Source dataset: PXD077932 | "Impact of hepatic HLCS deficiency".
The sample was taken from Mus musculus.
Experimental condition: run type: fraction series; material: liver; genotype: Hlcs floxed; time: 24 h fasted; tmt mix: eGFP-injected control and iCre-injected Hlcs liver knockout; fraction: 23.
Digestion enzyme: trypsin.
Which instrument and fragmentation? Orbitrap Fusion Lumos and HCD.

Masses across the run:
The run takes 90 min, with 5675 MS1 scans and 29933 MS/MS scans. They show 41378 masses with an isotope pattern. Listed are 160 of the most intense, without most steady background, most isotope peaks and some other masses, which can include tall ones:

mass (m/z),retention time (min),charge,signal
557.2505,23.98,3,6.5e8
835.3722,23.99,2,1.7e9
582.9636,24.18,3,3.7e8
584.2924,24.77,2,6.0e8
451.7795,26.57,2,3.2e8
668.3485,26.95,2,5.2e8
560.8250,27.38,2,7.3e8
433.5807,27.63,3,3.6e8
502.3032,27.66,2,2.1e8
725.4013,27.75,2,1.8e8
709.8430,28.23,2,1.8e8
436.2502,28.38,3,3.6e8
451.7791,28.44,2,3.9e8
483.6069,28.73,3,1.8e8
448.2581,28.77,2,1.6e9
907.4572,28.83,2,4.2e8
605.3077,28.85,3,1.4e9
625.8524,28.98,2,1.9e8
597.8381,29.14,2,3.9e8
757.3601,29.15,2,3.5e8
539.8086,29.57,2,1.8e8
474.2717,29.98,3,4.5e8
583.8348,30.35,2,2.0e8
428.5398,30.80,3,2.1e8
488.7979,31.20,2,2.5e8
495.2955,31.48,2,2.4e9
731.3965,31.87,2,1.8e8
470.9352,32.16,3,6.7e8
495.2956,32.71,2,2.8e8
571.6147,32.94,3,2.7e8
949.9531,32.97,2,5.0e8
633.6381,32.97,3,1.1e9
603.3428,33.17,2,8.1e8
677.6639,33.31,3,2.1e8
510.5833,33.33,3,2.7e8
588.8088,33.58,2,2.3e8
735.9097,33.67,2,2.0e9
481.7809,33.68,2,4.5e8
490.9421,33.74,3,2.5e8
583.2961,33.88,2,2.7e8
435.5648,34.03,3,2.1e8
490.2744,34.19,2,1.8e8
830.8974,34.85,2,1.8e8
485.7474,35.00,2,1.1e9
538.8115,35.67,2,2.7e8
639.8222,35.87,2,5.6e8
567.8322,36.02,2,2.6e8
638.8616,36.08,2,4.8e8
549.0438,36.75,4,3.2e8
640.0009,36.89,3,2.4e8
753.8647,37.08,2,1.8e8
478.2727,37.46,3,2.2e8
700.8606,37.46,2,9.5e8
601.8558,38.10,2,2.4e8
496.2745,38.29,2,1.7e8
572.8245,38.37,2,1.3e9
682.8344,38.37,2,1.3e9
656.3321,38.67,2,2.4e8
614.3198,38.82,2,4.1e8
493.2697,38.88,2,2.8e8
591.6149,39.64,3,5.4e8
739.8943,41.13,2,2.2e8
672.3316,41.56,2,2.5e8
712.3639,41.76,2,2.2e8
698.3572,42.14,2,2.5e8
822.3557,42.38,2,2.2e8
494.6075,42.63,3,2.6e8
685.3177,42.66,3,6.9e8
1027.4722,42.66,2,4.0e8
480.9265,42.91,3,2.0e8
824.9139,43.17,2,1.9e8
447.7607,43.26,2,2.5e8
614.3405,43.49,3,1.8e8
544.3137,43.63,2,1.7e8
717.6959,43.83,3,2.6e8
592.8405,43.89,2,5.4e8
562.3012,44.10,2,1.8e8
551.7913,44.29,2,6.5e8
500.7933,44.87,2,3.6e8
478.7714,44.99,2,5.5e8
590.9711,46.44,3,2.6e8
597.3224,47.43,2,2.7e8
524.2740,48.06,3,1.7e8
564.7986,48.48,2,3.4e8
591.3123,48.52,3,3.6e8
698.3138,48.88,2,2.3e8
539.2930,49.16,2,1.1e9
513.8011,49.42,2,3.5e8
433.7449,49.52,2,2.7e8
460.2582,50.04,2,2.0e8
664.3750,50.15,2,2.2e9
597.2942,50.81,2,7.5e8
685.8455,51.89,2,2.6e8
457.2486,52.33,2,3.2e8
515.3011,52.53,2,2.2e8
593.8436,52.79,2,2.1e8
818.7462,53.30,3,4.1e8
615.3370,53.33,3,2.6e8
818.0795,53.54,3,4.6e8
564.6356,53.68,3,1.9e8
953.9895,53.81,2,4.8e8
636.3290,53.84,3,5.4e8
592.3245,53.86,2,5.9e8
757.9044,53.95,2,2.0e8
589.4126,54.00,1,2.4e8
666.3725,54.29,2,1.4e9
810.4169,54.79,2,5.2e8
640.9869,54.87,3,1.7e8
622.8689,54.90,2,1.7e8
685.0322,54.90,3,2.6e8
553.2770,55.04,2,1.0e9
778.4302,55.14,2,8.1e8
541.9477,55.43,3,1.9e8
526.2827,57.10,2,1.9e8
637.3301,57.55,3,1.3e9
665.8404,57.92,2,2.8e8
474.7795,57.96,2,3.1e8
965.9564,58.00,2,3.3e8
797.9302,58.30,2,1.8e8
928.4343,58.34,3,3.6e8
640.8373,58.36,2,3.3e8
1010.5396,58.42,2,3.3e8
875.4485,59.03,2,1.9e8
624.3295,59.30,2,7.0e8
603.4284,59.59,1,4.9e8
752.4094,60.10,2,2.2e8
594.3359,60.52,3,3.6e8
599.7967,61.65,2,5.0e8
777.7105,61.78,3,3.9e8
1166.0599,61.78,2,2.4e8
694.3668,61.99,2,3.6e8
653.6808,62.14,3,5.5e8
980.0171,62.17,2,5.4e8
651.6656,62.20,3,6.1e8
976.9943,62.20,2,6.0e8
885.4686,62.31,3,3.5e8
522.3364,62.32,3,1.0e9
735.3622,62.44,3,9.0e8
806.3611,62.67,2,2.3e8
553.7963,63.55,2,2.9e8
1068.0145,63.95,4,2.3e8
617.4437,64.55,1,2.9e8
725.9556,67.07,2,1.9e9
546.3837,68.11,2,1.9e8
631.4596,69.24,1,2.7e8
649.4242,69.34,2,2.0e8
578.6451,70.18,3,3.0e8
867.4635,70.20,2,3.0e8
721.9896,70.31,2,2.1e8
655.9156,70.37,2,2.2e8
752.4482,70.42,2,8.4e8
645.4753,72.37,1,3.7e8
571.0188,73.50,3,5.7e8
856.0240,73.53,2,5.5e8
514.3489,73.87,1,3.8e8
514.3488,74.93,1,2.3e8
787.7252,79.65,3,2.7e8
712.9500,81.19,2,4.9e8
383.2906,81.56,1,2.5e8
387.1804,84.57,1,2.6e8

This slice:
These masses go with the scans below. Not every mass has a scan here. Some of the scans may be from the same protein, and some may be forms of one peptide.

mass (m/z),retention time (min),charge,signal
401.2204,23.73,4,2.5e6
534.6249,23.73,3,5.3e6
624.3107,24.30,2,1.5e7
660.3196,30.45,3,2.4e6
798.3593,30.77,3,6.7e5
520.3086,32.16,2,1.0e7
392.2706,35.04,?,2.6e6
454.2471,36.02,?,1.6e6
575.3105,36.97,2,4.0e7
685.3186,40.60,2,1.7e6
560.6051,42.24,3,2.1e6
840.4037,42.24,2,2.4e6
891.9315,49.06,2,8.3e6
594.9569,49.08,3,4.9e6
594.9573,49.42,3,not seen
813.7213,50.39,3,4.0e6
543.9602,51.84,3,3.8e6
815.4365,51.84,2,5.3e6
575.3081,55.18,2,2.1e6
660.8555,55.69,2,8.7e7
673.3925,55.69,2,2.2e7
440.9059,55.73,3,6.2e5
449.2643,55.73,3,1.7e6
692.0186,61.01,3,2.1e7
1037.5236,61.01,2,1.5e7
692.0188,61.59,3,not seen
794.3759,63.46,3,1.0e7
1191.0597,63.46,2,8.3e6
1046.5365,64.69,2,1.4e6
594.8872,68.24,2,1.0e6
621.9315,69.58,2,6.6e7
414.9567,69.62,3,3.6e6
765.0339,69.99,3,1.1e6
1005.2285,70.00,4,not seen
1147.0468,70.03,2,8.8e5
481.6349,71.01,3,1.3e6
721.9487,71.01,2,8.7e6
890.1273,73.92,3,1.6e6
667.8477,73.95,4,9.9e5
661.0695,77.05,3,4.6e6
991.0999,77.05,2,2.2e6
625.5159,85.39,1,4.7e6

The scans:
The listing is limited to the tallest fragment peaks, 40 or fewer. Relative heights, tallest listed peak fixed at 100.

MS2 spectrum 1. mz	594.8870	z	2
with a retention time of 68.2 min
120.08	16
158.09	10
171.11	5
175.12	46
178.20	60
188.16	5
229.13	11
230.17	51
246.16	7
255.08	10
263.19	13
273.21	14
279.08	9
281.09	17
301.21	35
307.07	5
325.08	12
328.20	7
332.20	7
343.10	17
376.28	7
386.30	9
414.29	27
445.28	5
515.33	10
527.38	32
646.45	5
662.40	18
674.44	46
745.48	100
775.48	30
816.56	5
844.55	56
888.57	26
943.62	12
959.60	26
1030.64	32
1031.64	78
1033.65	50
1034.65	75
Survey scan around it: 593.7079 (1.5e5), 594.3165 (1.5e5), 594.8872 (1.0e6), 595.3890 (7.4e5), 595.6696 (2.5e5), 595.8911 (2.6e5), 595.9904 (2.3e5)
Leading candidate: (tmt)-AILFAVVAR (confident, 99%)
Source protein: Vesicle-associated membrane protein 7 (Vamp7, P70280)
Peak annotations:
120.08,Imm-F
158.09,y1-NH3
171.11,AV internal
175.12,y1
229.13,y2-NH3
230.17,intact tag
246.16,y2
273.21,a1
301.21,b1
328.20,y3-NH3
332.20,LFA internal
386.30,a2
414.29,b2
445.28,ILFA internal
515.33,y5
527.38,b3
646.45,a4
662.40,y6
674.44,b4
745.48,b5
775.48,y7
816.56,a6
844.55,b6
888.57,y8
943.62,b7

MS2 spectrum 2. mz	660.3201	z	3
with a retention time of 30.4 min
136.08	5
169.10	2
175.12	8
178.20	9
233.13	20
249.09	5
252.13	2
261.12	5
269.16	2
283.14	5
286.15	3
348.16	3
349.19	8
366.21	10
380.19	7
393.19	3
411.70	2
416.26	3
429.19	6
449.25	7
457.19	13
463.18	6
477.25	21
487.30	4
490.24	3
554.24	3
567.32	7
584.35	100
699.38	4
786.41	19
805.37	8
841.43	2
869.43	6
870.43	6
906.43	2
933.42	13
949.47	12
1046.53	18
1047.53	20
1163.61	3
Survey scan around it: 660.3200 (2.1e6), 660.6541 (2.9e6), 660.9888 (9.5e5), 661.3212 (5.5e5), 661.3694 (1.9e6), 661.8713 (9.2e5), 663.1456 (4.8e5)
Leading candidate: M(ox)TAHPPPGQPYSDPALQR (confident, 99%)
Source protein: Melanoma inhibitory activity protein 2 (Mia2, Q91ZV0)
Peak annotations:
136.08,Imm-Y
169.10,PA internal
175.12,y1
233.13,PY-CO internal
249.09,b2
252.13,PPG internal
261.12,PY internal
283.14,PGQ internal
286.15,y2-NH3
348.16,PYS internal
349.19,PPPG internal
380.19,PPGQ internal
393.19,b4-CH4SO
416.26,y3
429.19,a4
457.19,b4
463.18,PYSD internal
477.25,PPPGQ internal
487.30,y4
490.24,b5-CH4SO
554.24,b5
567.32,y5-NH3
584.35,y5
699.38,y6
786.41,y7
805.37,b8
869.43,b9-CH4SO
870.43,b9-CH4SO isotope
933.42,b9
949.47,y8
1046.53,y9
1047.53,y9 isotope

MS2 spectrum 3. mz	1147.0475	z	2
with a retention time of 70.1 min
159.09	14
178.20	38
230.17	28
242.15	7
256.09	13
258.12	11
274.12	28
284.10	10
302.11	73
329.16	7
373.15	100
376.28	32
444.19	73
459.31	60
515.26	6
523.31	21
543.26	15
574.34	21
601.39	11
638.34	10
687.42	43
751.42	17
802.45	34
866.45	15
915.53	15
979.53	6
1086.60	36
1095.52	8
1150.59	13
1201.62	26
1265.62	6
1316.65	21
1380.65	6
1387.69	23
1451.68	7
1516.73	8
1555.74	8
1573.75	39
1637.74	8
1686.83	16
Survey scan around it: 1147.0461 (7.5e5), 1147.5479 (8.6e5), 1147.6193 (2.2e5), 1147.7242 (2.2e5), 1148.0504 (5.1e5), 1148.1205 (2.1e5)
Leading candidate: DWAAVLGEADDGNLDLDM(ox)K(tmt) (confident, 99%)
Source protein: Melanoma inhibitory activity protein 2 (Mia2, Q91ZV0)
Peak annotations:
159.09,Imm-W
230.17,intact tag
242.15,AAV internal
258.12,WA internal
274.12,a2
284.10,b2-H2O
302.11,b2
329.16,WAA internal
373.15,b3
376.28,y1
444.19,b4
459.31,y2-CH4SO
515.26,a5
523.31,y2
543.26,b5
574.34,y3-CH4SO
638.34,y3
687.42,y4-CH4SO
751.42,y4
802.45,y5-CH4SO
866.45,y5
915.53,y6-CH4SO
979.53,y6
1086.60,y8-CH4SO
1150.59,y8
1201.62,y9-CH4SO
1265.62,y9
1316.65,y10-CH4SO
1380.65,y10
1387.69,y11-CH4SO
1451.68,y11
1516.73,y12-CH4SO
1573.75,y13-CH4SO
1637.74,y13
1686.83,y14-CH4SO

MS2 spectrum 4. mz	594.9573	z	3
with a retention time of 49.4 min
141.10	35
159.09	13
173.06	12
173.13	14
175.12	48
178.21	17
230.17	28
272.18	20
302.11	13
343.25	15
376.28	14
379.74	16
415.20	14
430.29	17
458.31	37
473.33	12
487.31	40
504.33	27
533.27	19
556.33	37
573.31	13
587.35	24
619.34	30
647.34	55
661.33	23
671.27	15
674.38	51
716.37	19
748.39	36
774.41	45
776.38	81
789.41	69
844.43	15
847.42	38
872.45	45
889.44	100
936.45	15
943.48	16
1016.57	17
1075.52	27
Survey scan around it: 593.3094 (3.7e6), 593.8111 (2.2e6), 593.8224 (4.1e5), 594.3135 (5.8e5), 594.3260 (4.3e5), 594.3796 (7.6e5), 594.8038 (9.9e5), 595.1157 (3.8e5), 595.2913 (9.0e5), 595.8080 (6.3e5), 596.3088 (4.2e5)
Leading candidate: (tmt)-LSGC(cam)EAM(ox)DSEALVR (confident, 99%)
Source protein: Carboxylic ester hydrolase (Ces2g, E9PV38)
Peak annotations:
175.12,y1
230.17,intact tag
343.25,b1
430.29,b2
458.31,y4
487.31,b3
587.35,y5
619.34,a4
647.34,b4
674.38,y6
748.39,a5
776.38,b5
789.41,y7
847.42,b6
872.45,y8-CH4SO
936.45,y8
943.48,y9-CH4SO

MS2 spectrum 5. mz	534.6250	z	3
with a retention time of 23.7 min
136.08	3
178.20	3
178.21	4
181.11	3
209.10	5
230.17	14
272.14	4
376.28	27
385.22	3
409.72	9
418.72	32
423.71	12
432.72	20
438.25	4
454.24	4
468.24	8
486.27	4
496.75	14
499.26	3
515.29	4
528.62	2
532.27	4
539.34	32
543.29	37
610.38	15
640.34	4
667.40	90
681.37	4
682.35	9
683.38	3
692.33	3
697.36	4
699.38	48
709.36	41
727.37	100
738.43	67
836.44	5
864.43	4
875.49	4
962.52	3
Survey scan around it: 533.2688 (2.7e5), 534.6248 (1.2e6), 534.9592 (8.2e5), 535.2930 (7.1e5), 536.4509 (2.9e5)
Leading candidate: RDLTGPSHAGAYK(tmt) (confident, 99%)
Source protein: D-glutamate cyclase, mitochondrial (Dglucy, Q8BH86)
Peak annotations:
136.08,Imm-Y
181.11,HA-CO internal
209.10,HA internal
230.17,intact tag
272.14,b2
376.28,y1
385.22,b3
423.71,b8-H2O++
432.72,b8++
438.25,y6++
468.24,b9++
486.27,b4
496.75,b10++
515.29,a5
528.62,precursor-H2O+++
532.27,b11++
539.34,y2
543.29,b5
610.38,y3
640.34,b6
667.40,y4
699.38,a7
709.36,b7-H2O
727.37,b7
738.43,y5
836.44,a8
864.43,b8
875.49,y6
962.52,y7

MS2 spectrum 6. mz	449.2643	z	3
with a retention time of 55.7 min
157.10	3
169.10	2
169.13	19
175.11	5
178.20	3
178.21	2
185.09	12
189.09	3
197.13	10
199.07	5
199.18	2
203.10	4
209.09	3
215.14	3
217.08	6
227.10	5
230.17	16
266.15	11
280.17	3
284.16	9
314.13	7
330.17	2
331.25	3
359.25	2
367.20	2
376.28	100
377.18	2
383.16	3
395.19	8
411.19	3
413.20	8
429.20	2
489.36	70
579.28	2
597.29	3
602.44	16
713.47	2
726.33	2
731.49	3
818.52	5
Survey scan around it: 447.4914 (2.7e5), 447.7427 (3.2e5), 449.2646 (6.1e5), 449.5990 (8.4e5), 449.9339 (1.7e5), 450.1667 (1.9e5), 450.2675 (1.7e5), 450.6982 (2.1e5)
Leading candidate: TTEPVSELLK(tmt) (confident, 99%)
Source protein: Cathepsin D (Ctsd, P18242)
Peak annotations:
169.13,PV-CO internal
175.11,a2
185.09,b2-H2O
189.09,SE-CO internal
197.13,PV internal
199.07,SE-H2O internal
203.10,b2
209.09,EP-H2O internal
217.08,SE internal
227.10,EP internal
230.17,intact tag
266.15,PVS-H2O internal
284.16,PVS internal
314.13,b3-H2O
330.17,SEL internal
359.25,y1-NH3
376.28,y1
411.19,b4-H2O
413.20,EPVS internal
429.20,b4
489.36,y2
597.29,b6-H2O
602.44,y3
713.47,y4-H2O
726.33,b7-H2O
731.49,y4
818.52,y5

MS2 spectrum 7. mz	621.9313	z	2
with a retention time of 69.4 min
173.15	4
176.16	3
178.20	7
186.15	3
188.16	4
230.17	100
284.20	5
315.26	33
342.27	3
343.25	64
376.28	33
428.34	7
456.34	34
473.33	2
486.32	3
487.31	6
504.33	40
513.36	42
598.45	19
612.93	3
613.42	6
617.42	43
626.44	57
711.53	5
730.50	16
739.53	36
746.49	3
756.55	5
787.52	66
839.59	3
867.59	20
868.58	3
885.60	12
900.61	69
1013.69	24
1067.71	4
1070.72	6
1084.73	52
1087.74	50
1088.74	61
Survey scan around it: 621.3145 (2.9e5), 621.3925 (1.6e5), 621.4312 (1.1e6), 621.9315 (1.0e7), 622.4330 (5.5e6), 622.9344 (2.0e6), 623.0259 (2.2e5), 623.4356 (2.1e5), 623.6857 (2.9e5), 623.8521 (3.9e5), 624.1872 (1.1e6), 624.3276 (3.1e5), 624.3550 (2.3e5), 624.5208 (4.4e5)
Leading candidate: (tmt)-LLGLLQK(tmt) (fairly confident, 95%)
Source protein: Sepiapterin reductase (Spr, Q64105)
Peak annotations:
230.17,intact tag
284.20,LGL internal
315.26,a1
343.25,b1
376.28,y1
428.34,a2
456.34,b2
486.32,y2-H2O
487.31,y2-NH3
504.33,y2
513.36,b3
598.45,a4
612.93,precursor-H2O++
613.42,precursor-NH3++
617.42,y3
626.44,b4
711.53,a5
730.50,y4
739.53,b5
787.52,y5
839.59,a6
867.59,b6
900.61,y6

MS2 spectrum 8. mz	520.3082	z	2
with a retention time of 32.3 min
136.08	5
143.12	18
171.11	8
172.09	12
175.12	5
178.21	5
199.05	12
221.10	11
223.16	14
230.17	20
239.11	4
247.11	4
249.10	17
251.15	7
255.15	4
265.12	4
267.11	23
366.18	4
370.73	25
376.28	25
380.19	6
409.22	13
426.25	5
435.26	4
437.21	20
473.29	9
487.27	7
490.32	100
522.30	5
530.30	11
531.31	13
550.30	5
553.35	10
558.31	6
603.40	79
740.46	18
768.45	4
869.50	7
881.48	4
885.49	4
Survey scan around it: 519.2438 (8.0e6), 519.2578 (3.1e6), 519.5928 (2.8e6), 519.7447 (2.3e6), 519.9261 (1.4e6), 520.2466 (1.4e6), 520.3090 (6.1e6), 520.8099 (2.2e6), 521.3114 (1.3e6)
Leading candidate: (tmt)-AADAPLPR (fairly confident, 90%)
Source protein: GDP-fucose protein O-fucosyltransferase 4 (Fut11, Q8BHC9)
Peak annotations:
175.12,y1
230.17,intact tag
255.15,y2-NH3
487.27,b3
553.35,y5
558.31,b4
768.45,b6

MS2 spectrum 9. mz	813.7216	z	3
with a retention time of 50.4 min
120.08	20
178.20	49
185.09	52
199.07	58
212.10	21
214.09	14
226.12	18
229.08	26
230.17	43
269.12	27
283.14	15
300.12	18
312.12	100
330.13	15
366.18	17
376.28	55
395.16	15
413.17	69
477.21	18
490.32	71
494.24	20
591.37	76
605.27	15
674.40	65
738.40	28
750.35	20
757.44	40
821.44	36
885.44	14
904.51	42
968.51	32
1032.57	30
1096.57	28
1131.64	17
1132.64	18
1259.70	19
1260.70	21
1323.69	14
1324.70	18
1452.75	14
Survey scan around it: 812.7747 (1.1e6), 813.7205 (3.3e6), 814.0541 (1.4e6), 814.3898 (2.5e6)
Leading candidate: (ac)-ADTTPNGPQGAGAVQFM(ox)M(ox)TNK(tmt) (fairly confident, 90%)
Source protein: Transmembrane protein 33 (Tmem33, Q9CR67)
Peak annotations:
120.08,Imm-F
229.08,b2
230.17,intact tag
269.12,PNG internal
283.14,GPQ internal
312.12,b3-H2O
330.13,b3
366.18,PNGP internal
376.28,y1
413.17,b4-H2O
490.32,y2
494.24,PNGPQ internal
591.37,y3
674.40,y4-CH4SO
738.40,y4
821.44,y5-CH4SO
885.44,y5
968.51,y6-CH4SO
1096.57,y7-CH4SO
1323.69,y10-CH4SO
1324.70,y10-CH4SO isotope

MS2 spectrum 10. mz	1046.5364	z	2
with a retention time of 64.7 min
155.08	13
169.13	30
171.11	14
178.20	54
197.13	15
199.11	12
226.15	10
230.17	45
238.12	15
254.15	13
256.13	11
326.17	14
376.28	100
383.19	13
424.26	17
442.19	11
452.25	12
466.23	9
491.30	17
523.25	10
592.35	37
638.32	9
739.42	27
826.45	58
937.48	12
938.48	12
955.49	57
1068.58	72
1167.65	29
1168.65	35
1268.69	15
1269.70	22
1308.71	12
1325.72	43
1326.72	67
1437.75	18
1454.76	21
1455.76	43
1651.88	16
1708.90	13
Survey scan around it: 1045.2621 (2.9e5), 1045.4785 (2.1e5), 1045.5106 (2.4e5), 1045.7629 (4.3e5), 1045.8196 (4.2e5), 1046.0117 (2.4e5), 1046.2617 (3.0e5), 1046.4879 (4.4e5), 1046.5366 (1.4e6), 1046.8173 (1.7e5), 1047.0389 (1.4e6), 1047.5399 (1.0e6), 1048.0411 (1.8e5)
Leading candidate: ADPTGPVEGTVIESFTDK(tmt) (confident, 99%)
Source protein: Translation initiation factor IF-2, mitochondrial (Mtif2, Q91YJ5)
Peak annotations:
155.08,GP internal
169.13,PV-CO internal
171.11,PT-CO internal
197.13,PV internal
199.11,PT internal
230.17,intact tag
254.15,GPV internal
256.13,a3
326.17,PVE internal
376.28,y1
383.19,GPVE internal
442.19,b5
452.25,PTGPV internal
491.30,y2
592.35,y3
638.32,b7
739.42,y4
826.45,y5
937.48,y6-H2O
938.48,y6-H2O isotope
955.49,y6
1068.58,y7
1167.65,y8
1168.65,y8 isotope
1268.69,y9
1269.70,y9 isotope
1325.72,y10
1326.72,y10 isotope
1454.76,y11

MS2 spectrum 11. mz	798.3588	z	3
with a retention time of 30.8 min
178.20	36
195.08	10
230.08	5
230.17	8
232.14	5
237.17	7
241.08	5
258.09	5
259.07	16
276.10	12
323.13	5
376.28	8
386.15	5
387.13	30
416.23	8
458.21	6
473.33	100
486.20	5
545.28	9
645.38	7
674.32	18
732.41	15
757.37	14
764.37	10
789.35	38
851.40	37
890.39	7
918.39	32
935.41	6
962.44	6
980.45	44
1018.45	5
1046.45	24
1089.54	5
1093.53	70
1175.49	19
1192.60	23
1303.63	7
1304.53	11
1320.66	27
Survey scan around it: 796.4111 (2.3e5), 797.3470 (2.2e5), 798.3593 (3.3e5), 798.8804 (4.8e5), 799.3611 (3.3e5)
Leading candidate: (tmt)-AN(deam)EEDEQEEGGDGASGDPK(tmt) (confident, 98%)
Source protein: 28 kDa heat- and acid-stable phosphoprotein (Pdap1, Q3UHX2)
Peak annotations:
230.08,GGD internal
230.17,intact tag
237.17,y2++
376.28,y1
416.23,b2
473.33,y2
545.28,b3
645.38,y4
674.32,b4
732.41,y5
789.35,b5
890.39,a6
918.39,b6
1018.45,a7
1046.45,b7
1089.54,y10
1175.49,b8
1304.53,b9

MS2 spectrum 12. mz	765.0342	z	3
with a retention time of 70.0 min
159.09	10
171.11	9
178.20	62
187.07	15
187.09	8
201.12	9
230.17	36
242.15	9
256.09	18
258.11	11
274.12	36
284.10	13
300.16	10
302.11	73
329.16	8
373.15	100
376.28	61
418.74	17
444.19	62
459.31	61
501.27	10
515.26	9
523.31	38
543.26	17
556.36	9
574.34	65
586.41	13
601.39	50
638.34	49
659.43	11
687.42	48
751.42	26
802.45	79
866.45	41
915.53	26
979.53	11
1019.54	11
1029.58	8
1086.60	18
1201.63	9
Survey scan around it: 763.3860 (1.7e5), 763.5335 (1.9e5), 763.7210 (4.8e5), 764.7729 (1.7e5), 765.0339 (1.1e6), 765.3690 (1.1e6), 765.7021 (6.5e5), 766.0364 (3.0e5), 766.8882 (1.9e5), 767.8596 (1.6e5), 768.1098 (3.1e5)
The same neutral mass as scan 3, in a different charge state and at about the same time. The peaks in common include that scan's b4, b5, y1, y2, y3, y4, y5 and y6.
Leading candidate: DWAAVLGEADDGNLDLDM(ox)K(tmt) (confident, 99%)
Source protein: Melanoma inhibitory activity protein 2 (Mia2, Q91ZV0)
Peak annotations:
159.09,Imm-W
171.11,AV internal
187.07,GE internal
230.17,intact tag
242.15,AAV internal
258.11,GEA internal
274.12,a2
284.10,b2-H2O
300.16,LGE internal
302.11,b2
329.16,WAA internal
373.15,b3
376.28,y1
444.19,b4
459.31,y2-CH4SO
515.26,a5
523.31,y2
543.26,b5
574.34,y3-CH4SO
638.34,y3
687.42,y4-CH4SO
751.42,y4
802.45,y5-CH4SO
866.45,y5
915.53,y6-CH4SO
979.53,y6
1029.58,y7-CH4SO
1086.60,y8-CH4SO
1201.63,y9-CH4SO

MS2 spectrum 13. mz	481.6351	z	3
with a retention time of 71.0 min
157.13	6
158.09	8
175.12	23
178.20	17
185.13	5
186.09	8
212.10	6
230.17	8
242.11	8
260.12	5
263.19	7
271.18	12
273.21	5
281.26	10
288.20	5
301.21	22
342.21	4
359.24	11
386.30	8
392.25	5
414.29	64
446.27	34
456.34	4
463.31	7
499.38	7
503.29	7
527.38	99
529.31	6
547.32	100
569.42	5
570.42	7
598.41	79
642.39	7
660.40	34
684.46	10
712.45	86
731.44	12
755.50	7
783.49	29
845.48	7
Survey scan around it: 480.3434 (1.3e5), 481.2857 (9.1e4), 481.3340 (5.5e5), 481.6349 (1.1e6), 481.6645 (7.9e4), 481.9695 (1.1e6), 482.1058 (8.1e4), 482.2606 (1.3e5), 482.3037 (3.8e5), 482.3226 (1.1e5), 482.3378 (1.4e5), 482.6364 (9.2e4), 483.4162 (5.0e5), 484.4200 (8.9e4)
Leading candidate: (tmt)-ALLANALTSALR (confident, 99%)
Source protein: Transmembrane protein 33 (Tmem33, Q9CR67)
Peak annotations:
157.13,LA-CO internal
158.09,y1-NH3
175.12,y1
185.13,LA internal
186.09,AN internal
230.17,intact tag
242.11,TSA-H2O internal
260.12,TSA internal
271.18,y2-NH3
273.21,a1
288.20,y2
301.21,b1
342.21,y3-NH3
359.24,y3
386.30,a2
414.29,b2
446.27,y4
499.38,a3
527.38,b3
529.31,y5-H2O
547.32,y5
570.42,a4
598.41,b4
642.39,y6-H2O
660.40,y6
684.46,a5
712.45,b5
731.44,y7
755.50,a6
783.49,b6
845.48,y8

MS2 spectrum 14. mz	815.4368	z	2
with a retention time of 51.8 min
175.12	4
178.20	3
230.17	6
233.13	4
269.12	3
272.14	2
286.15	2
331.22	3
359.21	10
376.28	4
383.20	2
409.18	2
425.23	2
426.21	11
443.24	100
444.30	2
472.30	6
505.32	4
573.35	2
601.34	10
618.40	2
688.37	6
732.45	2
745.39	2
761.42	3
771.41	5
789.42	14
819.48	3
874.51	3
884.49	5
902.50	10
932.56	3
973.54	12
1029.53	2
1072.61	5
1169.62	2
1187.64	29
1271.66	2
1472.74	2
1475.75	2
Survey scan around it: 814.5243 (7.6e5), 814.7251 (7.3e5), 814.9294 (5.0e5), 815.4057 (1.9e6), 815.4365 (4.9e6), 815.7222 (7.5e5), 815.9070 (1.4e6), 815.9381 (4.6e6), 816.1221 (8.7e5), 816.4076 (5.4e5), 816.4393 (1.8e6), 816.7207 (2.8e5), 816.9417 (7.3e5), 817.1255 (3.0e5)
Leading candidate: (tmt)-ELESTIAVDPGNR (confident, 99%)
Source protein: D-glutamate cyclase, mitochondrial (Dglucy, Q8BH86)
Peak annotations:
175.12,y1
230.17,intact tag
269.12,PGN internal
272.14,y2-NH3
331.22,a1
359.21,b1
425.23,y4-H2O
426.21,y4-NH3
443.24,y4
444.30,a2
472.30,b2
573.35,a3
601.34,b3
688.37,b4
761.42,a5
771.41,b5-H2O
789.42,b5
874.51,a6
884.49,b6-H2O
902.50,b6
973.54,b7
1029.53,y10
1072.61,b8
1169.62,b9-H2O
1187.64,b9
1271.66,y12

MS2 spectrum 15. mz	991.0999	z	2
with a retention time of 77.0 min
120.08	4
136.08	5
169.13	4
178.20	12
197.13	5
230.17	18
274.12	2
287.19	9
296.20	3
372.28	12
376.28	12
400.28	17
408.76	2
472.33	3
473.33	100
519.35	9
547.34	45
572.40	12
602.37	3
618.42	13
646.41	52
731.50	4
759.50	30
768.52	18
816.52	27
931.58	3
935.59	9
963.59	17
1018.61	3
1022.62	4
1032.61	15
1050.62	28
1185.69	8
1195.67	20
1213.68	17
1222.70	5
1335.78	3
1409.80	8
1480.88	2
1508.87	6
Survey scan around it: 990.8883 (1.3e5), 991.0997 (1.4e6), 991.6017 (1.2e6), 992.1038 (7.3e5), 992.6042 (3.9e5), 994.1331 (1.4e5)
Leading candidate: (tmt)-GIFVIGFSYPVVPK(tmt) (confident, 99%)
Source protein: 2-amino-3-ketobutyrate coenzyme A ligase, mitochondrial (Gcat, O88986)
Peak annotations:
120.08,Imm-F
136.08,Imm-Y
169.13,PV-CO internal
197.13,PV internal
230.17,intact tag
287.19,b1
296.20,PVV internal
372.28,a2
376.28,y1
400.28,b2
473.33,y2
519.35,a3
547.34,b3
572.40,y3
618.42,a4
646.41,b4
731.50,a5
759.50,b5
768.52,y5
816.52,b6
931.58,y6
935.59,a7
963.59,b7
1018.61,y7
1022.62,a8
1032.61,b8-H2O
1050.62,b8
1185.69,a9
1195.67,b9-H2O
1213.68,b9
1222.70,y9
1335.78,y10
1409.80,b11
1480.88,a12
1508.87,b12

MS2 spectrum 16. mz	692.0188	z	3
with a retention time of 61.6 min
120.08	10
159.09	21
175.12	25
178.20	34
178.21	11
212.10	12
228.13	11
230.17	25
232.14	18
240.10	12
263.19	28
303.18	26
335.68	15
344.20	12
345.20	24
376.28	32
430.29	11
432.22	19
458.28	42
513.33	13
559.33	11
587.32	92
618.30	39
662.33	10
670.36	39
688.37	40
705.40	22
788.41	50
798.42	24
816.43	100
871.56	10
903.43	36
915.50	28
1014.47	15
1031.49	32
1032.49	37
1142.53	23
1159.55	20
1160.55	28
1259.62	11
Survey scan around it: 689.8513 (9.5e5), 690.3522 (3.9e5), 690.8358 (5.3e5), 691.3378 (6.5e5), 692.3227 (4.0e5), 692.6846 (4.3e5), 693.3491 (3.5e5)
Leading candidate: (tmt)-DIETQVQQDGLWEAGR (confident, 99%)
Source protein: GDH/6PGL endoplasmic bifunctional protein (H6pd, Q8CFX1)
Peak annotations:
159.09,Imm-W
175.12,y1
228.13,QV internal
230.17,intact tag
232.14,y2
303.18,y3
345.20,b1
430.29,a2
432.22,y4
458.28,b2
559.33,a3
587.32,b3
618.30,y5
670.36,b4-H2O
688.37,b4
788.41,y7
798.42,b5-H2O
816.43,b5
903.43,y8
915.50,b6
1014.47,y9-NH3
1031.49,y9
1032.49,y9 isotope
1142.53,y10-NH3
1159.55,y10
1160.55,y10 isotope

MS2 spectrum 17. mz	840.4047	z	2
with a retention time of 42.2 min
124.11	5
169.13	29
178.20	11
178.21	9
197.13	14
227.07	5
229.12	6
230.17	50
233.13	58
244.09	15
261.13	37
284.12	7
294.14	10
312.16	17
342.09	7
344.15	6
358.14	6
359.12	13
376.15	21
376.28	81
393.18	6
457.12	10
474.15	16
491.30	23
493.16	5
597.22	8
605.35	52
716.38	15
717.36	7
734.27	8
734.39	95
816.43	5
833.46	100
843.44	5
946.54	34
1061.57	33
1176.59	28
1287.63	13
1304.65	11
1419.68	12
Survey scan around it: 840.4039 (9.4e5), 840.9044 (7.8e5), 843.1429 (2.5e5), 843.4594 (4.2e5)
Leading candidate: M(ox)LDQDDIVENDK(tmt) (confident, 99%)
Source protein: Melanoma inhibitory activity protein 2 (Mia2, Q91ZV0)
Peak annotations:
197.13,b2-CH4SO
229.12,LD internal
230.17,intact tag
233.13,a2
244.09,DQ internal
261.13,b2
312.16,b3-CH4SO
344.15,DDI internal
358.14,b3-H2O
359.12,DQD internal
376.15,b3
376.28,y1
474.15,DQDD internal
491.30,y2
605.35,y3
716.38,y4-H2O
717.36,y4-NH3
734.27,b6
734.39,y4
816.43,y5-NH3
833.46,y5
946.54,y6
1061.57,y7
1176.59,y8
1287.63,y9-NH3
1304.65,y9
1419.68,y10

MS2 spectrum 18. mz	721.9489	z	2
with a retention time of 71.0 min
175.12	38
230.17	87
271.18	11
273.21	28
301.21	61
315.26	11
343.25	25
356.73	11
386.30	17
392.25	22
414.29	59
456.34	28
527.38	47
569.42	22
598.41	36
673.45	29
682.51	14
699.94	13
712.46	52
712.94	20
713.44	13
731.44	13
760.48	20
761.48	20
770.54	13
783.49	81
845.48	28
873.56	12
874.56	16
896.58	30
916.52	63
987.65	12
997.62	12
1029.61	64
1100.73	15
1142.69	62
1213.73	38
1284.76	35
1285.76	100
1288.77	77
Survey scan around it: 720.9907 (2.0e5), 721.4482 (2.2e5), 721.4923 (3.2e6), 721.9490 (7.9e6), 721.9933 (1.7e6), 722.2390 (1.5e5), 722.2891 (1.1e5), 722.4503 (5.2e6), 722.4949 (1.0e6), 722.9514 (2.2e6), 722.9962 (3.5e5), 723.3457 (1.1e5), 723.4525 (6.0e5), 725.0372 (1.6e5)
Same neutral mass as scan 13, at another charge and at about the same time. Shared peaks include that scan's b2, b3, b4, b5, b6, y1, y7 and y8.
Leading candidate: (tmt)-ALLANALTSALR (confident, 99%)
Source protein: Transmembrane protein 33 (Tmem33, Q9CR67)
Peak annotations:
175.12,y1
230.17,intact tag
271.18,y2-NH3
273.21,a1
301.21,b1
386.30,a2
414.29,b2
527.38,b3
598.41,b4
712.46,b5
712.94,precursor-H2O++
713.44,precursor-NH3++
731.44,y7
783.49,b6
845.48,y8
896.58,b7
916.52,y9
997.62,b8
1029.61,y10
1142.69,y11

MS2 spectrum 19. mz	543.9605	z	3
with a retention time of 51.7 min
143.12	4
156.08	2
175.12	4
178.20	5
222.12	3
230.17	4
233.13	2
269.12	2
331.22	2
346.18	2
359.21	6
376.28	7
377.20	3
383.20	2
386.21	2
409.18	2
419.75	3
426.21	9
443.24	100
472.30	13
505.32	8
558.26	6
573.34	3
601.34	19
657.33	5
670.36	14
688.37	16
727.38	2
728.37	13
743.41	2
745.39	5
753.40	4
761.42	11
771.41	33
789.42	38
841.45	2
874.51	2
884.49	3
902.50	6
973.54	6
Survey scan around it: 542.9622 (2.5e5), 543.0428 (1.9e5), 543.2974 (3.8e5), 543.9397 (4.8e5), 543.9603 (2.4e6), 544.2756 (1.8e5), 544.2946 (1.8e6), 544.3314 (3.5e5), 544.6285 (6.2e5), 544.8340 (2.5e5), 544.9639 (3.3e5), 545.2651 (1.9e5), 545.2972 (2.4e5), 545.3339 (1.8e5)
Same neutral mass as scan 14, at another charge and at about the same time. Shared peaks include scan 14's b2, b3, b4, b5, b6, b7, y1 and y4.
Leading candidate: (tmt)-ELESTIAVDPGNR (confident, 99%)
Source protein: D-glutamate cyclase, mitochondrial (Dglucy, Q8BH86)
Peak annotations:
175.12,y1
222.12,y4++
230.17,intact tag
269.12,PGN internal
331.22,a1
346.18,y3
359.21,b1
426.21,y4-NH3
443.24,y4
472.30,b2
558.26,y5
573.34,a3
601.34,b3
657.33,y6
670.36,b4-H2O
688.37,b4
728.37,y7
761.42,a5
771.41,b5-H2O
789.42,b5
841.45,y8
874.51,a6
884.49,b6-H2O
902.50,b6
973.54,b7

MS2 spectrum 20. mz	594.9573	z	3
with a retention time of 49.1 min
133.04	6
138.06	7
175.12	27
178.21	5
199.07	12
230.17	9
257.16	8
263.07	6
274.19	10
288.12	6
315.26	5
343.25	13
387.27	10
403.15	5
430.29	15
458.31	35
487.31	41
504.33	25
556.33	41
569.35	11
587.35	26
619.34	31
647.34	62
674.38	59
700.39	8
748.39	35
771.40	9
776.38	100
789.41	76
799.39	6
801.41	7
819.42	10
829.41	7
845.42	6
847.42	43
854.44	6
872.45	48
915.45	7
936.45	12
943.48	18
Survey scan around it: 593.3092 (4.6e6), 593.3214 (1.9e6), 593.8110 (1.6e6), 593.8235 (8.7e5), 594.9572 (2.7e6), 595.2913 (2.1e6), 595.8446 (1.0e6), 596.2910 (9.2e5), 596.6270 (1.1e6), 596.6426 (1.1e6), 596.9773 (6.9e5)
Same precursor as scan 4 and at about the same time. Shared peaks include that scan's b5, b6, y1, y4, y5, y6, y7 and y8.
Leading candidate: (tmt)-LSGC(cam)EAM(ox)DSEALVR (confident, 99%)
Source protein: Carboxylic ester hydrolase (Ces2g, E9PV38)
Peak annotations:
133.04,Imm-C(cam)
175.12,y1
230.17,intact tag
257.16,y2-NH3
263.07,M(ox)D internal
274.19,y2
288.12,SEA internal
315.26,a1
343.25,b1
387.27,y3
403.15,DSEA internal
430.29,b2
458.31,y4
487.31,b3
569.35,y5-H2O
587.35,y5
619.34,a4
647.34,b4
674.38,y6
748.39,a5
771.40,y7-H2O
776.38,b5
789.41,y7
819.42,a6
829.41,b6-H2O
847.42,b6
872.45,y8-CH4SO
936.45,y8
943.48,y9-CH4SO

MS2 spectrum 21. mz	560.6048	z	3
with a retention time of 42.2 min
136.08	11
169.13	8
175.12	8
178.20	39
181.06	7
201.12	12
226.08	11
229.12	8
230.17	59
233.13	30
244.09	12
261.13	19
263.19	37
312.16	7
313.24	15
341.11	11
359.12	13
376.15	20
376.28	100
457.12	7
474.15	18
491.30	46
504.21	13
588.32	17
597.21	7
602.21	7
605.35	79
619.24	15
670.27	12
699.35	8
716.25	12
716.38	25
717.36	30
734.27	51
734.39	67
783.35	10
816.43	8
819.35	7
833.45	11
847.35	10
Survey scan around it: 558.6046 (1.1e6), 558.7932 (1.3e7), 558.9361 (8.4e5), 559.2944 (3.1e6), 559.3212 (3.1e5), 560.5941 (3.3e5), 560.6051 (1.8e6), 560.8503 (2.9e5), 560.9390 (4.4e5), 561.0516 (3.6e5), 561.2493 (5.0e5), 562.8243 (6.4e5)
Same neutral mass as scan 17, at another charge and at about the same time. Recurring here: that scan's b2, b3, b6, y1, y2, y3, y4 and y5.
Leading candidate: M(ox)LDQDDIVENDK(tmt) (confident, 99%)
Source protein: Melanoma inhibitory activity protein 2 (Mia2, Q91ZV0)
Peak annotations:
201.12,LD-CO internal
229.12,LD internal
230.17,intact tag
233.13,a2
244.09,DQ internal
261.13,b2
312.16,b3-CH4SO
359.12,DQD internal
376.15,b3
376.28,y1
474.15,DQDD internal
491.30,y2
504.21,b4
588.32,y3-NH3
602.21,b5-NH3
605.35,y3
619.24,b5
670.27,b6-CH4SO
716.25,b6-H2O
716.38,y4-H2O
717.36,y4-NH3
734.27,b6
734.39,y4
783.35,b7-CH4SO
816.43,y5-NH3
819.35,a7
833.45,y5
847.35,b7

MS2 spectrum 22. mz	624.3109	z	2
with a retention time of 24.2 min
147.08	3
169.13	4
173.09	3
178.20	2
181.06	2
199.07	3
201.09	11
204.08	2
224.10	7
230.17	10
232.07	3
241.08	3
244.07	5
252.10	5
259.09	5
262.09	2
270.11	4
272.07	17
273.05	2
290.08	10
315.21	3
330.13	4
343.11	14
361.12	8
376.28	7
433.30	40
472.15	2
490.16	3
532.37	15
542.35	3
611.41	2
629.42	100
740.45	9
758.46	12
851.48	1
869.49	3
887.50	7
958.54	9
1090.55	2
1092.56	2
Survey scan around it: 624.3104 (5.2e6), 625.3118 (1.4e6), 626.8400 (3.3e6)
Leading candidate: EC(cam)AEEPVGK(tmt) (confident, 99%)
Source protein: Golgi apparatus protein 1 (Glg1, Q61543)
Peak annotations:
173.09,AE-CO internal
201.09,AE internal
204.08,C(cam)A-CO internal
230.17,intact tag
232.07,C(cam)A internal
241.08,EE-H2O internal
259.09,EE internal
262.09,a2
272.07,b2-H2O
290.08,b2
315.21,y4++
330.13,AEE internal
343.11,b3-H2O
361.12,b3
376.28,y1
433.30,y2
472.15,b4-H2O
490.16,b4
532.37,y3
611.41,y4-H2O
629.42,y4
740.45,y5-H2O
758.46,y5
869.49,y6-H2O
887.50,y6
958.54,y7

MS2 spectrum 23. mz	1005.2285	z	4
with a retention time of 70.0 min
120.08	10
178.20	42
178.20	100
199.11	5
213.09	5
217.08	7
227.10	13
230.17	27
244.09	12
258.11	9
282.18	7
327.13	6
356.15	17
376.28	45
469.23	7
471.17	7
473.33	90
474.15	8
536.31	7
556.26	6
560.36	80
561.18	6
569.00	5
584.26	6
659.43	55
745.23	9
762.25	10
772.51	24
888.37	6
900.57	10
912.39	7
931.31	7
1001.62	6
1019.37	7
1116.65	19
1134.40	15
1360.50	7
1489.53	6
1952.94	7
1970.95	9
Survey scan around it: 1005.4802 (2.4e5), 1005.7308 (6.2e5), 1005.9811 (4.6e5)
Leading candidate: NEDDSNSWADPEELSVAQTDGSAEGALLDTQLVSPK(tmt) (fairly confident, 90%)
Source protein: Melanoma inhibitory activity protein 2 (Mia2, Q91ZV0)
Peak annotations:
199.11,PE-CO internal
213.09,DP internal
217.08,TD internal
227.10,PE internal
230.17,intact tag
244.09,b2
258.11,AEG internal
356.15,PEE internal
376.28,y1
469.23,PEEL internal
471.17,DPEE internal
473.33,y2
474.15,b4
556.26,PEELS internal
560.36,y3
561.18,b5
659.43,y4
745.23,b7-NH3
762.25,b7
772.51,y5
900.57,y6
931.31,b8-NH3
1001.62,y7
1019.37,b9
1116.65,y8
1134.40,b10
1360.50,b12
1489.53,b13

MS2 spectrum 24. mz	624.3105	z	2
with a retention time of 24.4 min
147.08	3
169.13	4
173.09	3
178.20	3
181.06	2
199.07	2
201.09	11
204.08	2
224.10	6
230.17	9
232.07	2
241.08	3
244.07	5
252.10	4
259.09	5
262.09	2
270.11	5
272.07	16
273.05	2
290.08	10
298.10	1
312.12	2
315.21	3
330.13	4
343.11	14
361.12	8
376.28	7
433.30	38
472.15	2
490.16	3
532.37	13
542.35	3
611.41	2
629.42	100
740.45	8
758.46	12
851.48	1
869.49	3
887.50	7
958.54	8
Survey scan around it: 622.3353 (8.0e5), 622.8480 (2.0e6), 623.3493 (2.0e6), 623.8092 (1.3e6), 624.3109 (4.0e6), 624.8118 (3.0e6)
Same precursor as scan 22 and at about the same time. Recurring here: that scan's y1, y2, y3, y4, y4++, y5, y6 and y7.
Leading candidate: EC(cam)AEEPVGK(tmt) (confident, 99%)
Source protein: Golgi apparatus protein 1 (Glg1, Q61543)
Peak annotations:
173.09,AE-CO internal
201.09,AE internal
204.08,C(cam)A-CO internal
230.17,intact tag
232.07,C(cam)A internal
241.08,EE-H2O internal
259.09,EE internal
262.09,a2
272.07,b2-H2O
290.08,b2
312.12,AEE-H2O internal
315.21,y4++
330.13,AEE internal
343.11,b3-H2O
361.12,b3
376.28,y1
433.30,y2
472.15,b4-H2O
490.16,b4
532.37,y3
611.41,y4-H2O
629.42,y4
740.45,y5-H2O
758.46,y5
869.49,y6-H2O
887.50,y6
958.54,y7

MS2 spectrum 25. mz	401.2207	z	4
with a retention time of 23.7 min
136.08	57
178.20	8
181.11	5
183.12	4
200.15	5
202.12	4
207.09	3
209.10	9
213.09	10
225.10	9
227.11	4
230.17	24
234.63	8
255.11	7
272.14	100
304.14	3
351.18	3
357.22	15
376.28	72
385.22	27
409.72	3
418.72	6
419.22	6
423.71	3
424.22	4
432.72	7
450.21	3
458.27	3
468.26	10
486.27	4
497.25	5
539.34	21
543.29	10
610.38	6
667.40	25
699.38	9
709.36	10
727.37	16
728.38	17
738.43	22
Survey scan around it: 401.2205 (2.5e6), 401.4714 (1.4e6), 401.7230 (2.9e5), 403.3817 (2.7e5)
The same neutral mass as scan 5, in a different charge state and at about the same time. The peaks in common include that scan's b5, b7, b8++, y1, y2, y3, y4 and y5.
Leading candidate: RDLTGPSHAGAYK(tmt) (confident, 99%)
Source protein: D-glutamate cyclase, mitochondrial (Dglucy, Q8BH86)
Peak annotations:
136.08,Imm-Y
181.11,HA-CO internal
207.09,SH-H2O internal
209.10,HA internal
225.10,SH internal
230.17,intact tag
234.63,b4-H2O++
255.11,b2-NH3
272.14,b2
357.22,a3
376.28,y1
385.22,b3
423.71,b8-H2O++
432.72,b8++
450.21,PSHAG internal
458.27,a4
468.26,b4-H2O
486.27,b4
539.34,y2
543.29,b5
610.38,y3
667.40,y4
699.38,a7
709.36,b7-H2O
727.37,b7
738.43,y5

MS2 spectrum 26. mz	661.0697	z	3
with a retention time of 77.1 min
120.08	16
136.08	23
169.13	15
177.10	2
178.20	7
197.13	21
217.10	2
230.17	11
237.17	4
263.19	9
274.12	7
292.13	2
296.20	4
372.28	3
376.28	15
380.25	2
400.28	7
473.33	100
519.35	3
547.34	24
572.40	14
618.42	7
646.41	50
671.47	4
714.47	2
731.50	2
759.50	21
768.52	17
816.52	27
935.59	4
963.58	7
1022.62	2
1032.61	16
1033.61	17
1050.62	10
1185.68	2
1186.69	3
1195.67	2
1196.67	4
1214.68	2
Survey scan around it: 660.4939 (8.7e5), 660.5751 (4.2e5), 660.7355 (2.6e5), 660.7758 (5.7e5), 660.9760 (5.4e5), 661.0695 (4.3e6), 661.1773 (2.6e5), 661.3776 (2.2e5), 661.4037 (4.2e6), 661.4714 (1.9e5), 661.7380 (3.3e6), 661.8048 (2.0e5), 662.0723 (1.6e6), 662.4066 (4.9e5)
The same neutral mass as scan 15, in a different charge state and at about the same time. Shared peaks include scan 15's b5, b6, b7, b8, y1, y2, y3 and y5.
Leading candidate: (tmt)-GIFVIGFSYPVVPK(tmt) (confident, 99%)
Source protein: 2-amino-3-ketobutyrate coenzyme A ligase, mitochondrial (Gcat, O88986)
Peak annotations:
120.08,Imm-F
136.08,Imm-Y
169.13,PV-CO internal
197.13,PV internal
230.17,intact tag
237.17,y2++
274.12,GFS-H2O internal
292.13,GFS internal
296.20,PVV internal
372.28,a2
376.28,y1
400.28,b2
473.33,y2
519.35,a3
547.34,b3
572.40,y3
618.42,a4
646.41,b4
671.47,y4
731.50,a5
759.50,b5
768.52,y5
816.52,b6
935.59,a7
963.58,b7
1022.62,a8
1032.61,b8-H2O
1033.61,b8-H2O isotope
1050.62,b8
1195.67,b9-H2O

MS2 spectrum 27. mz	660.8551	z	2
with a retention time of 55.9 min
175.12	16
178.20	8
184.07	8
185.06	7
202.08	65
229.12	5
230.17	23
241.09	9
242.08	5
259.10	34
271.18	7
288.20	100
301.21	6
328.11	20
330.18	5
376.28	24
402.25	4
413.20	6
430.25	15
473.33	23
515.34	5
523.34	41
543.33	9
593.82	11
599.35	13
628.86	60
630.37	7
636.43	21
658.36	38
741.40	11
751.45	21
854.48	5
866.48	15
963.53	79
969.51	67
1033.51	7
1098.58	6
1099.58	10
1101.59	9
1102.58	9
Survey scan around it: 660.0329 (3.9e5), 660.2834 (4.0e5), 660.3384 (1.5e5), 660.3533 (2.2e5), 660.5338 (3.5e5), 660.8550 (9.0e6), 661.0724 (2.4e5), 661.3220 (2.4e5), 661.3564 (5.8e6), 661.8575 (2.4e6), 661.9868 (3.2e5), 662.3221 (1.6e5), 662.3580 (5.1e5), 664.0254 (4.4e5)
Leading candidate: (tmt)-AEIDM(ox)LDIR (confident, 99%)
Source protein: Annexin A4 (Anxa4, P97429)
Peak annotations:
175.12,y1
230.17,intact tag
271.18,y2-NH3
288.20,y2
301.21,b1
402.25,a2
430.25,b2
515.34,a3
543.33,b3
599.35,y5-CH4SO
628.86,precursor-CH4SO++
630.37,a4
658.36,b4
741.40,b5-CH4SO
854.48,b6-CH4SO
969.51,b7-CH4SO
1033.51,b7

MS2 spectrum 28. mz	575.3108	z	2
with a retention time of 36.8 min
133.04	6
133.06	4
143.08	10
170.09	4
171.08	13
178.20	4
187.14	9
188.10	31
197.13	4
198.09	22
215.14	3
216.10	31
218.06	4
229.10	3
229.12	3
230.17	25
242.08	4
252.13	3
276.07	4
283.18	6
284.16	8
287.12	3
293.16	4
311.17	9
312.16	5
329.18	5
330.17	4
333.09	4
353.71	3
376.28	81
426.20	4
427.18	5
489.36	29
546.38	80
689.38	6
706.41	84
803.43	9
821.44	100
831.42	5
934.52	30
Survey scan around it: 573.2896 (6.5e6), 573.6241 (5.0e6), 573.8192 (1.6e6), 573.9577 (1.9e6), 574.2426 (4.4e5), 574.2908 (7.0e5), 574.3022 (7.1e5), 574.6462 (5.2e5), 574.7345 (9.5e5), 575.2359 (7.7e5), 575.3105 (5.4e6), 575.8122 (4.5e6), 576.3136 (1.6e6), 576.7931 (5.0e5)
Leading candidate: NTLDC(cam)GLK(tmt) (confident, 99%)
Source protein: Tricarboxylate transport protein, mitochondrial (Slc25a1, Q8JZU2)
Peak annotations:
133.04,Imm-C(cam)
187.14,TL-CO internal
188.10,a2
197.13,TL-H2O internal
198.09,b2-H2O
215.14,TL internal
216.10,b2
218.06,C(cam)G internal
229.12,LD internal
230.17,intact tag
276.07,DC(cam) internal
311.17,b3-H2O
312.16,b3-NH3
329.18,b3
330.17,TLD internal
333.09,DC(cam)G internal
353.71,y4++
376.28,y1
426.20,b4-H2O
427.18,b4-NH3
489.36,y2
546.38,y3
689.38,y4-NH3
706.41,y4
803.43,y5-H2O
821.44,y5
934.52,y6

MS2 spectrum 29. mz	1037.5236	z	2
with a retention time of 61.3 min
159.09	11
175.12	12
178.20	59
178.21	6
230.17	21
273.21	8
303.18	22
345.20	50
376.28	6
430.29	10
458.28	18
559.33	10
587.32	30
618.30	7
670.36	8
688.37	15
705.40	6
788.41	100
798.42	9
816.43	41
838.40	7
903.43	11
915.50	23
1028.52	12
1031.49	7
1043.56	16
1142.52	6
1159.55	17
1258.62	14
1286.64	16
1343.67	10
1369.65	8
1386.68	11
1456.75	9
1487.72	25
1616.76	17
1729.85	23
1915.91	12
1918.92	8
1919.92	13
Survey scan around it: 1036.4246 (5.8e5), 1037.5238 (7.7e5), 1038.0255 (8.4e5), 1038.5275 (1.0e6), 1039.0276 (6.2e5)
The same neutral mass as scan 16, in a different charge state and at about the same time. The peaks in common include that scan's b6, y1, y3, y5, y7, y8, y9 and y10.
Leading candidate: (tmt)-DIETQVQQDGLWEAGR (confident, 99%)
Source protein: GDH/6PGL endoplasmic bifunctional protein (H6pd, Q8CFX1)
Peak annotations:
159.09,Imm-W
175.12,y1
230.17,intact tag
303.18,y3
345.20,b1
430.29,a2
458.28,b2
559.33,a3
587.32,b3
618.30,y5
670.36,b4-H2O
688.37,b4
788.41,y7
798.42,b5-H2O
816.43,b5
903.43,y8
915.50,b6
1028.52,precursor-H2O++
1031.49,y9
1043.56,b7
1142.52,y10-NH3
1159.55,y10
1258.62,y11
1286.64,b9
1343.67,b10
1369.65,y12-NH3
1386.68,y12
1456.75,b11
1487.72,y13
1616.76,y14
1729.85,y15

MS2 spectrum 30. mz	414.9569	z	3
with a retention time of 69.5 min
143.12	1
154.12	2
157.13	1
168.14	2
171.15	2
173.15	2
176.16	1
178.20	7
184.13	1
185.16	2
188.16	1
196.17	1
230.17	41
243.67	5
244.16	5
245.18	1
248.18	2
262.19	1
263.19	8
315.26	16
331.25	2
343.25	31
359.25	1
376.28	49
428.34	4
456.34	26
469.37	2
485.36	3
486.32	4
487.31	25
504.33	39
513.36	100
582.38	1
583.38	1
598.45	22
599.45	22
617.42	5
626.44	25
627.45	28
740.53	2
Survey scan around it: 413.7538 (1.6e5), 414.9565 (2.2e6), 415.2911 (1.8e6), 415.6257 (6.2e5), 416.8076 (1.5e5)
Same neutral mass as scan 7, at another charge and at about the same time. The peaks in common include that scan's b1, b2, b3, b4, y1, y2 and y3.
Leading candidate: (tmt)-LLGLLQK(tmt) (fairly confident, 95%)
Source protein: Sepiapterin reductase (Spr, Q64105)
Peak annotations:
230.17,intact tag
244.16,y2-NH3++
315.26,a1
343.25,b1
359.25,y1-NH3
376.28,y1
428.34,a2
456.34,b2
485.36,a3
486.32,y2-H2O
487.31,y2-NH3
504.33,y2
513.36,b3
598.45,a4
617.42,y3
626.44,b4

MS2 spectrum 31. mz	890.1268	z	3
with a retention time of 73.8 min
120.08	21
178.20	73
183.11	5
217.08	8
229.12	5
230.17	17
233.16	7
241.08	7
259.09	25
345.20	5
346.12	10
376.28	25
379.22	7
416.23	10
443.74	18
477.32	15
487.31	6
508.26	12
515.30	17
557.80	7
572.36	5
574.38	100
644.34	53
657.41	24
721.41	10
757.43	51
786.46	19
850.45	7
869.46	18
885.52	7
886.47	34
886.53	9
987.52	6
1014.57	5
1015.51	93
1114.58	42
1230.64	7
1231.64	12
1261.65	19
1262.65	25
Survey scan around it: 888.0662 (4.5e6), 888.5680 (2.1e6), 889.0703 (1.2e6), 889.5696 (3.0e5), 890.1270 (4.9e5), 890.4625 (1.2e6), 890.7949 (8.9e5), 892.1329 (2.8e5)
Leading candidate: (tmt)-DAVEIEEVFISEEVEM(ox)PTK(tmt) (confident, 99%)
Source protein: Melanoma inhibitory activity protein 2 (Mia2, Q91ZV0)
Peak annotations:
120.08,Imm-F
217.08,SE internal
229.12,VE internal
230.17,intact tag
241.08,EE-H2O internal
259.09,EE internal
345.20,b1
346.12,SEE internal
376.28,y1
416.23,b2
477.32,y2
487.31,a3
515.30,b3
574.38,y3
644.34,b4
657.41,y4-CH4SO
721.41,y4
757.43,b5
786.46,y5-CH4SO
850.45,y5
885.52,y6-CH4SO
886.47,b6
987.52,a7
1014.57,y7-CH4SO
1015.51,b7
1114.58,b8
1230.64,y9-CH4SO
1261.65,b9
1262.65,b9 isotope

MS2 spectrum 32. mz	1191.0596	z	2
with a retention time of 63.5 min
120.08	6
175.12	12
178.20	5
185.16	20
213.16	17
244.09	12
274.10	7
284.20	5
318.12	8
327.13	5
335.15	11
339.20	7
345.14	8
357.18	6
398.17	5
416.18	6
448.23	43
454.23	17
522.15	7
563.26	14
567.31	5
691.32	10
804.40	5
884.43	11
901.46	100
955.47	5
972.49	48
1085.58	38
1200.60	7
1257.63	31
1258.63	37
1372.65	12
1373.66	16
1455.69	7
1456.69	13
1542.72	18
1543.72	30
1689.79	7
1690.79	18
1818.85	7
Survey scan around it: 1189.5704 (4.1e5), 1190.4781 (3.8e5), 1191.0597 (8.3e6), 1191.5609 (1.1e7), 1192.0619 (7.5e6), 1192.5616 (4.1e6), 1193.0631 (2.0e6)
Leading candidate: LVATDGAFSM(ox)DGDIAPLQDIC(cam)R (confident, 99%)
Source protein: 2-amino-3-ketobutyrate coenzyme A ligase, mitochondrial (Gcat, O88986)
Peak annotations:
120.08,Imm-F
175.12,y1
185.16,a2
213.16,b2
244.09,QD internal
274.10,TDG internal
284.20,b3
318.12,y2-NH3
335.15,y2
339.20,PLQ internal
345.14,ATDG internal
357.18,LQD internal
448.23,y3
454.23,PLQD internal
563.26,y4
567.31,PLQDI internal
691.32,y5
804.40,y6
884.43,y7-NH3
901.46,y7
955.47,y8-NH3
972.49,y8
1085.58,y9
1200.60,y10
1257.63,y11
1258.63,y11 isotope
1372.65,y12
1373.66,y12 isotope
1455.69,y13-CH4SO
1456.69,y13-CH4SO isotope
1542.72,y14-CH4SO
1543.72,y14-CH4SO isotope
1689.79,y15-CH4SO
1690.79,b17
1818.85,b18

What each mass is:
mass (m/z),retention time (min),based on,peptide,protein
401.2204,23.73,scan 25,RDLTGPSHAGAYK(tmt),Dglucy
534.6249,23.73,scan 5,RDLTGPSHAGAYK(tmt),Dglucy
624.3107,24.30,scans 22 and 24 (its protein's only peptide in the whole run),EC(cam)AEEPVGK(tmt),Glg1 (rests on one peptide)
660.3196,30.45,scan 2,M(ox)TAHPPPGQPYSDPALQR,Mia2
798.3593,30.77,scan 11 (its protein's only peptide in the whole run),(tmt)-AN(deam)EEDEQEEGGDGASGDPK(tmt),Pdap1 (rests on one peptide)
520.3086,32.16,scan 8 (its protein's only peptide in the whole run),(tmt)-AADAPLPR,Fut11 (rests on one peptide)
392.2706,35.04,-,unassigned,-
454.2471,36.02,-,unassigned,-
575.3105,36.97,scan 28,NTLDC(cam)GLK(tmt),Slc25a1
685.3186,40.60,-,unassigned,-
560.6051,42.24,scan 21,M(ox)LDQDDIVENDK(tmt),Mia2
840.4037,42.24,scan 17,M(ox)LDQDDIVENDK(tmt),Mia2
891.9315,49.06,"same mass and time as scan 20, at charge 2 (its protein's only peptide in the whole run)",(tmt)-LSGC(cam)EAM(ox)DSEALVR,Ces2g (rests on one peptide)
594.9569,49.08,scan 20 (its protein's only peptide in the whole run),(tmt)-LSGC(cam)EAM(ox)DSEALVR,Ces2g (rests on one peptide)
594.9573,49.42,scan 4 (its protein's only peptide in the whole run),(tmt)-LSGC(cam)EAM(ox)DSEALVR,Ces2g (rests on one peptide)
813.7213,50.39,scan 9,(ac)-ADTTPNGPQGAGAVQFM(ox)M(ox)TNK(tmt),Tmem33
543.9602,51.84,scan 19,(tmt)-ELESTIAVDPGNR,Dglucy
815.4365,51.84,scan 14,(tmt)-ELESTIAVDPGNR,Dglucy
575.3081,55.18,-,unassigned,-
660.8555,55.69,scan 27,(tmt)-AEIDM(ox)LDIR,Anxa4
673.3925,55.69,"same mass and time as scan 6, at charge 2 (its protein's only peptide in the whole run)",TTEPVSELLK(tmt),Ctsd (rests on one peptide)
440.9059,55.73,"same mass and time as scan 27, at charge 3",(tmt)-AEIDM(ox)LDIR,Anxa4
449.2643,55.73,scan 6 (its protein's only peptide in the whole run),TTEPVSELLK(tmt),Ctsd (rests on one peptide)
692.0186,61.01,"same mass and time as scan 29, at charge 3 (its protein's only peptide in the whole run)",(tmt)-DIETQVQQDGLWEAGR,H6pd (rests on one peptide)
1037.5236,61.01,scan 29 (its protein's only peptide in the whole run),(tmt)-DIETQVQQDGLWEAGR,H6pd (rests on one peptide)
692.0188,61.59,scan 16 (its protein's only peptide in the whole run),(tmt)-DIETQVQQDGLWEAGR,H6pd (rests on one peptide)
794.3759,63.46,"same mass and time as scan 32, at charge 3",LVATDGAFSM(ox)DGDIAPLQDIC(cam)R,Gcat
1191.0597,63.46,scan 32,LVATDGAFSM(ox)DGDIAPLQDIC(cam)R,Gcat
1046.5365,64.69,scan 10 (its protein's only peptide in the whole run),ADPTGPVEGTVIESFTDK(tmt),Mtif2 (rests on one peptide)
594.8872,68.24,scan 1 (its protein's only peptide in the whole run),(tmt)-AILFAVVAR,Vamp7 (rests on one peptide)
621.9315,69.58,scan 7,(tmt)-LLGLLQK(tmt),Spr
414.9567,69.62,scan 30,(tmt)-LLGLLQK(tmt),Spr
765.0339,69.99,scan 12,DWAAVLGEADDGNLDLDM(ox)K(tmt),Mia2
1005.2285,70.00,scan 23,NEDDSNSWADPEELSVAQTDGSAEGALLDTQLVSPK(tmt),Mia2
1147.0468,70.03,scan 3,DWAAVLGEADDGNLDLDM(ox)K(tmt),Mia2
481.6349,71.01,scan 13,(tmt)-ALLANALTSALR,Tmem33
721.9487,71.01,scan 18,(tmt)-ALLANALTSALR,Tmem33
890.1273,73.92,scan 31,(tmt)-DAVEIEEVFISEEVEM(ox)PTK(tmt),Mia2
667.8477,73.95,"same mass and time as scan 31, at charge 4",(tmt)-DAVEIEEVFISEEVEM(ox)PTK(tmt),Mia2
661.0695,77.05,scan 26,(tmt)-GIFVIGFSYPVVPK(tmt),Gcat
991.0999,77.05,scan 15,(tmt)-GIFVIGFSYPVVPK(tmt),Gcat
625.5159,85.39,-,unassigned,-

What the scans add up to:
- Scans 2, 3, 12, 17, 21, 23 and 31: 5 peptides of Melanoma inhibitory activity protein 2 (Mia2, Q91ZV0). These scans cover residues 94-112, 478-489, 542-577, 873-891 and 1199-1216 of its 1396 residues.
- Scans 5, 14, 19 and 25: 2 peptides of D-glutamate cyclase, mitochondrial (Dglucy, Q8BH86). These scans cover residues 137-149 and 298-310 of its 617 residues.
- Scans 9, 13 and 18: 2 peptides of Transmembrane protein 33 (Tmem33, Q9CR67). These scans cover residues 2-22 and 58-69 of its 247 residues.
- Scans 15, 26 and 32: 2 peptides of 2-amino-3-ketobutyrate coenzyme A ligase, mitochondrial (Gcat, O88986). These scans cover residues 195-216 and 367-380 of its 416 residues.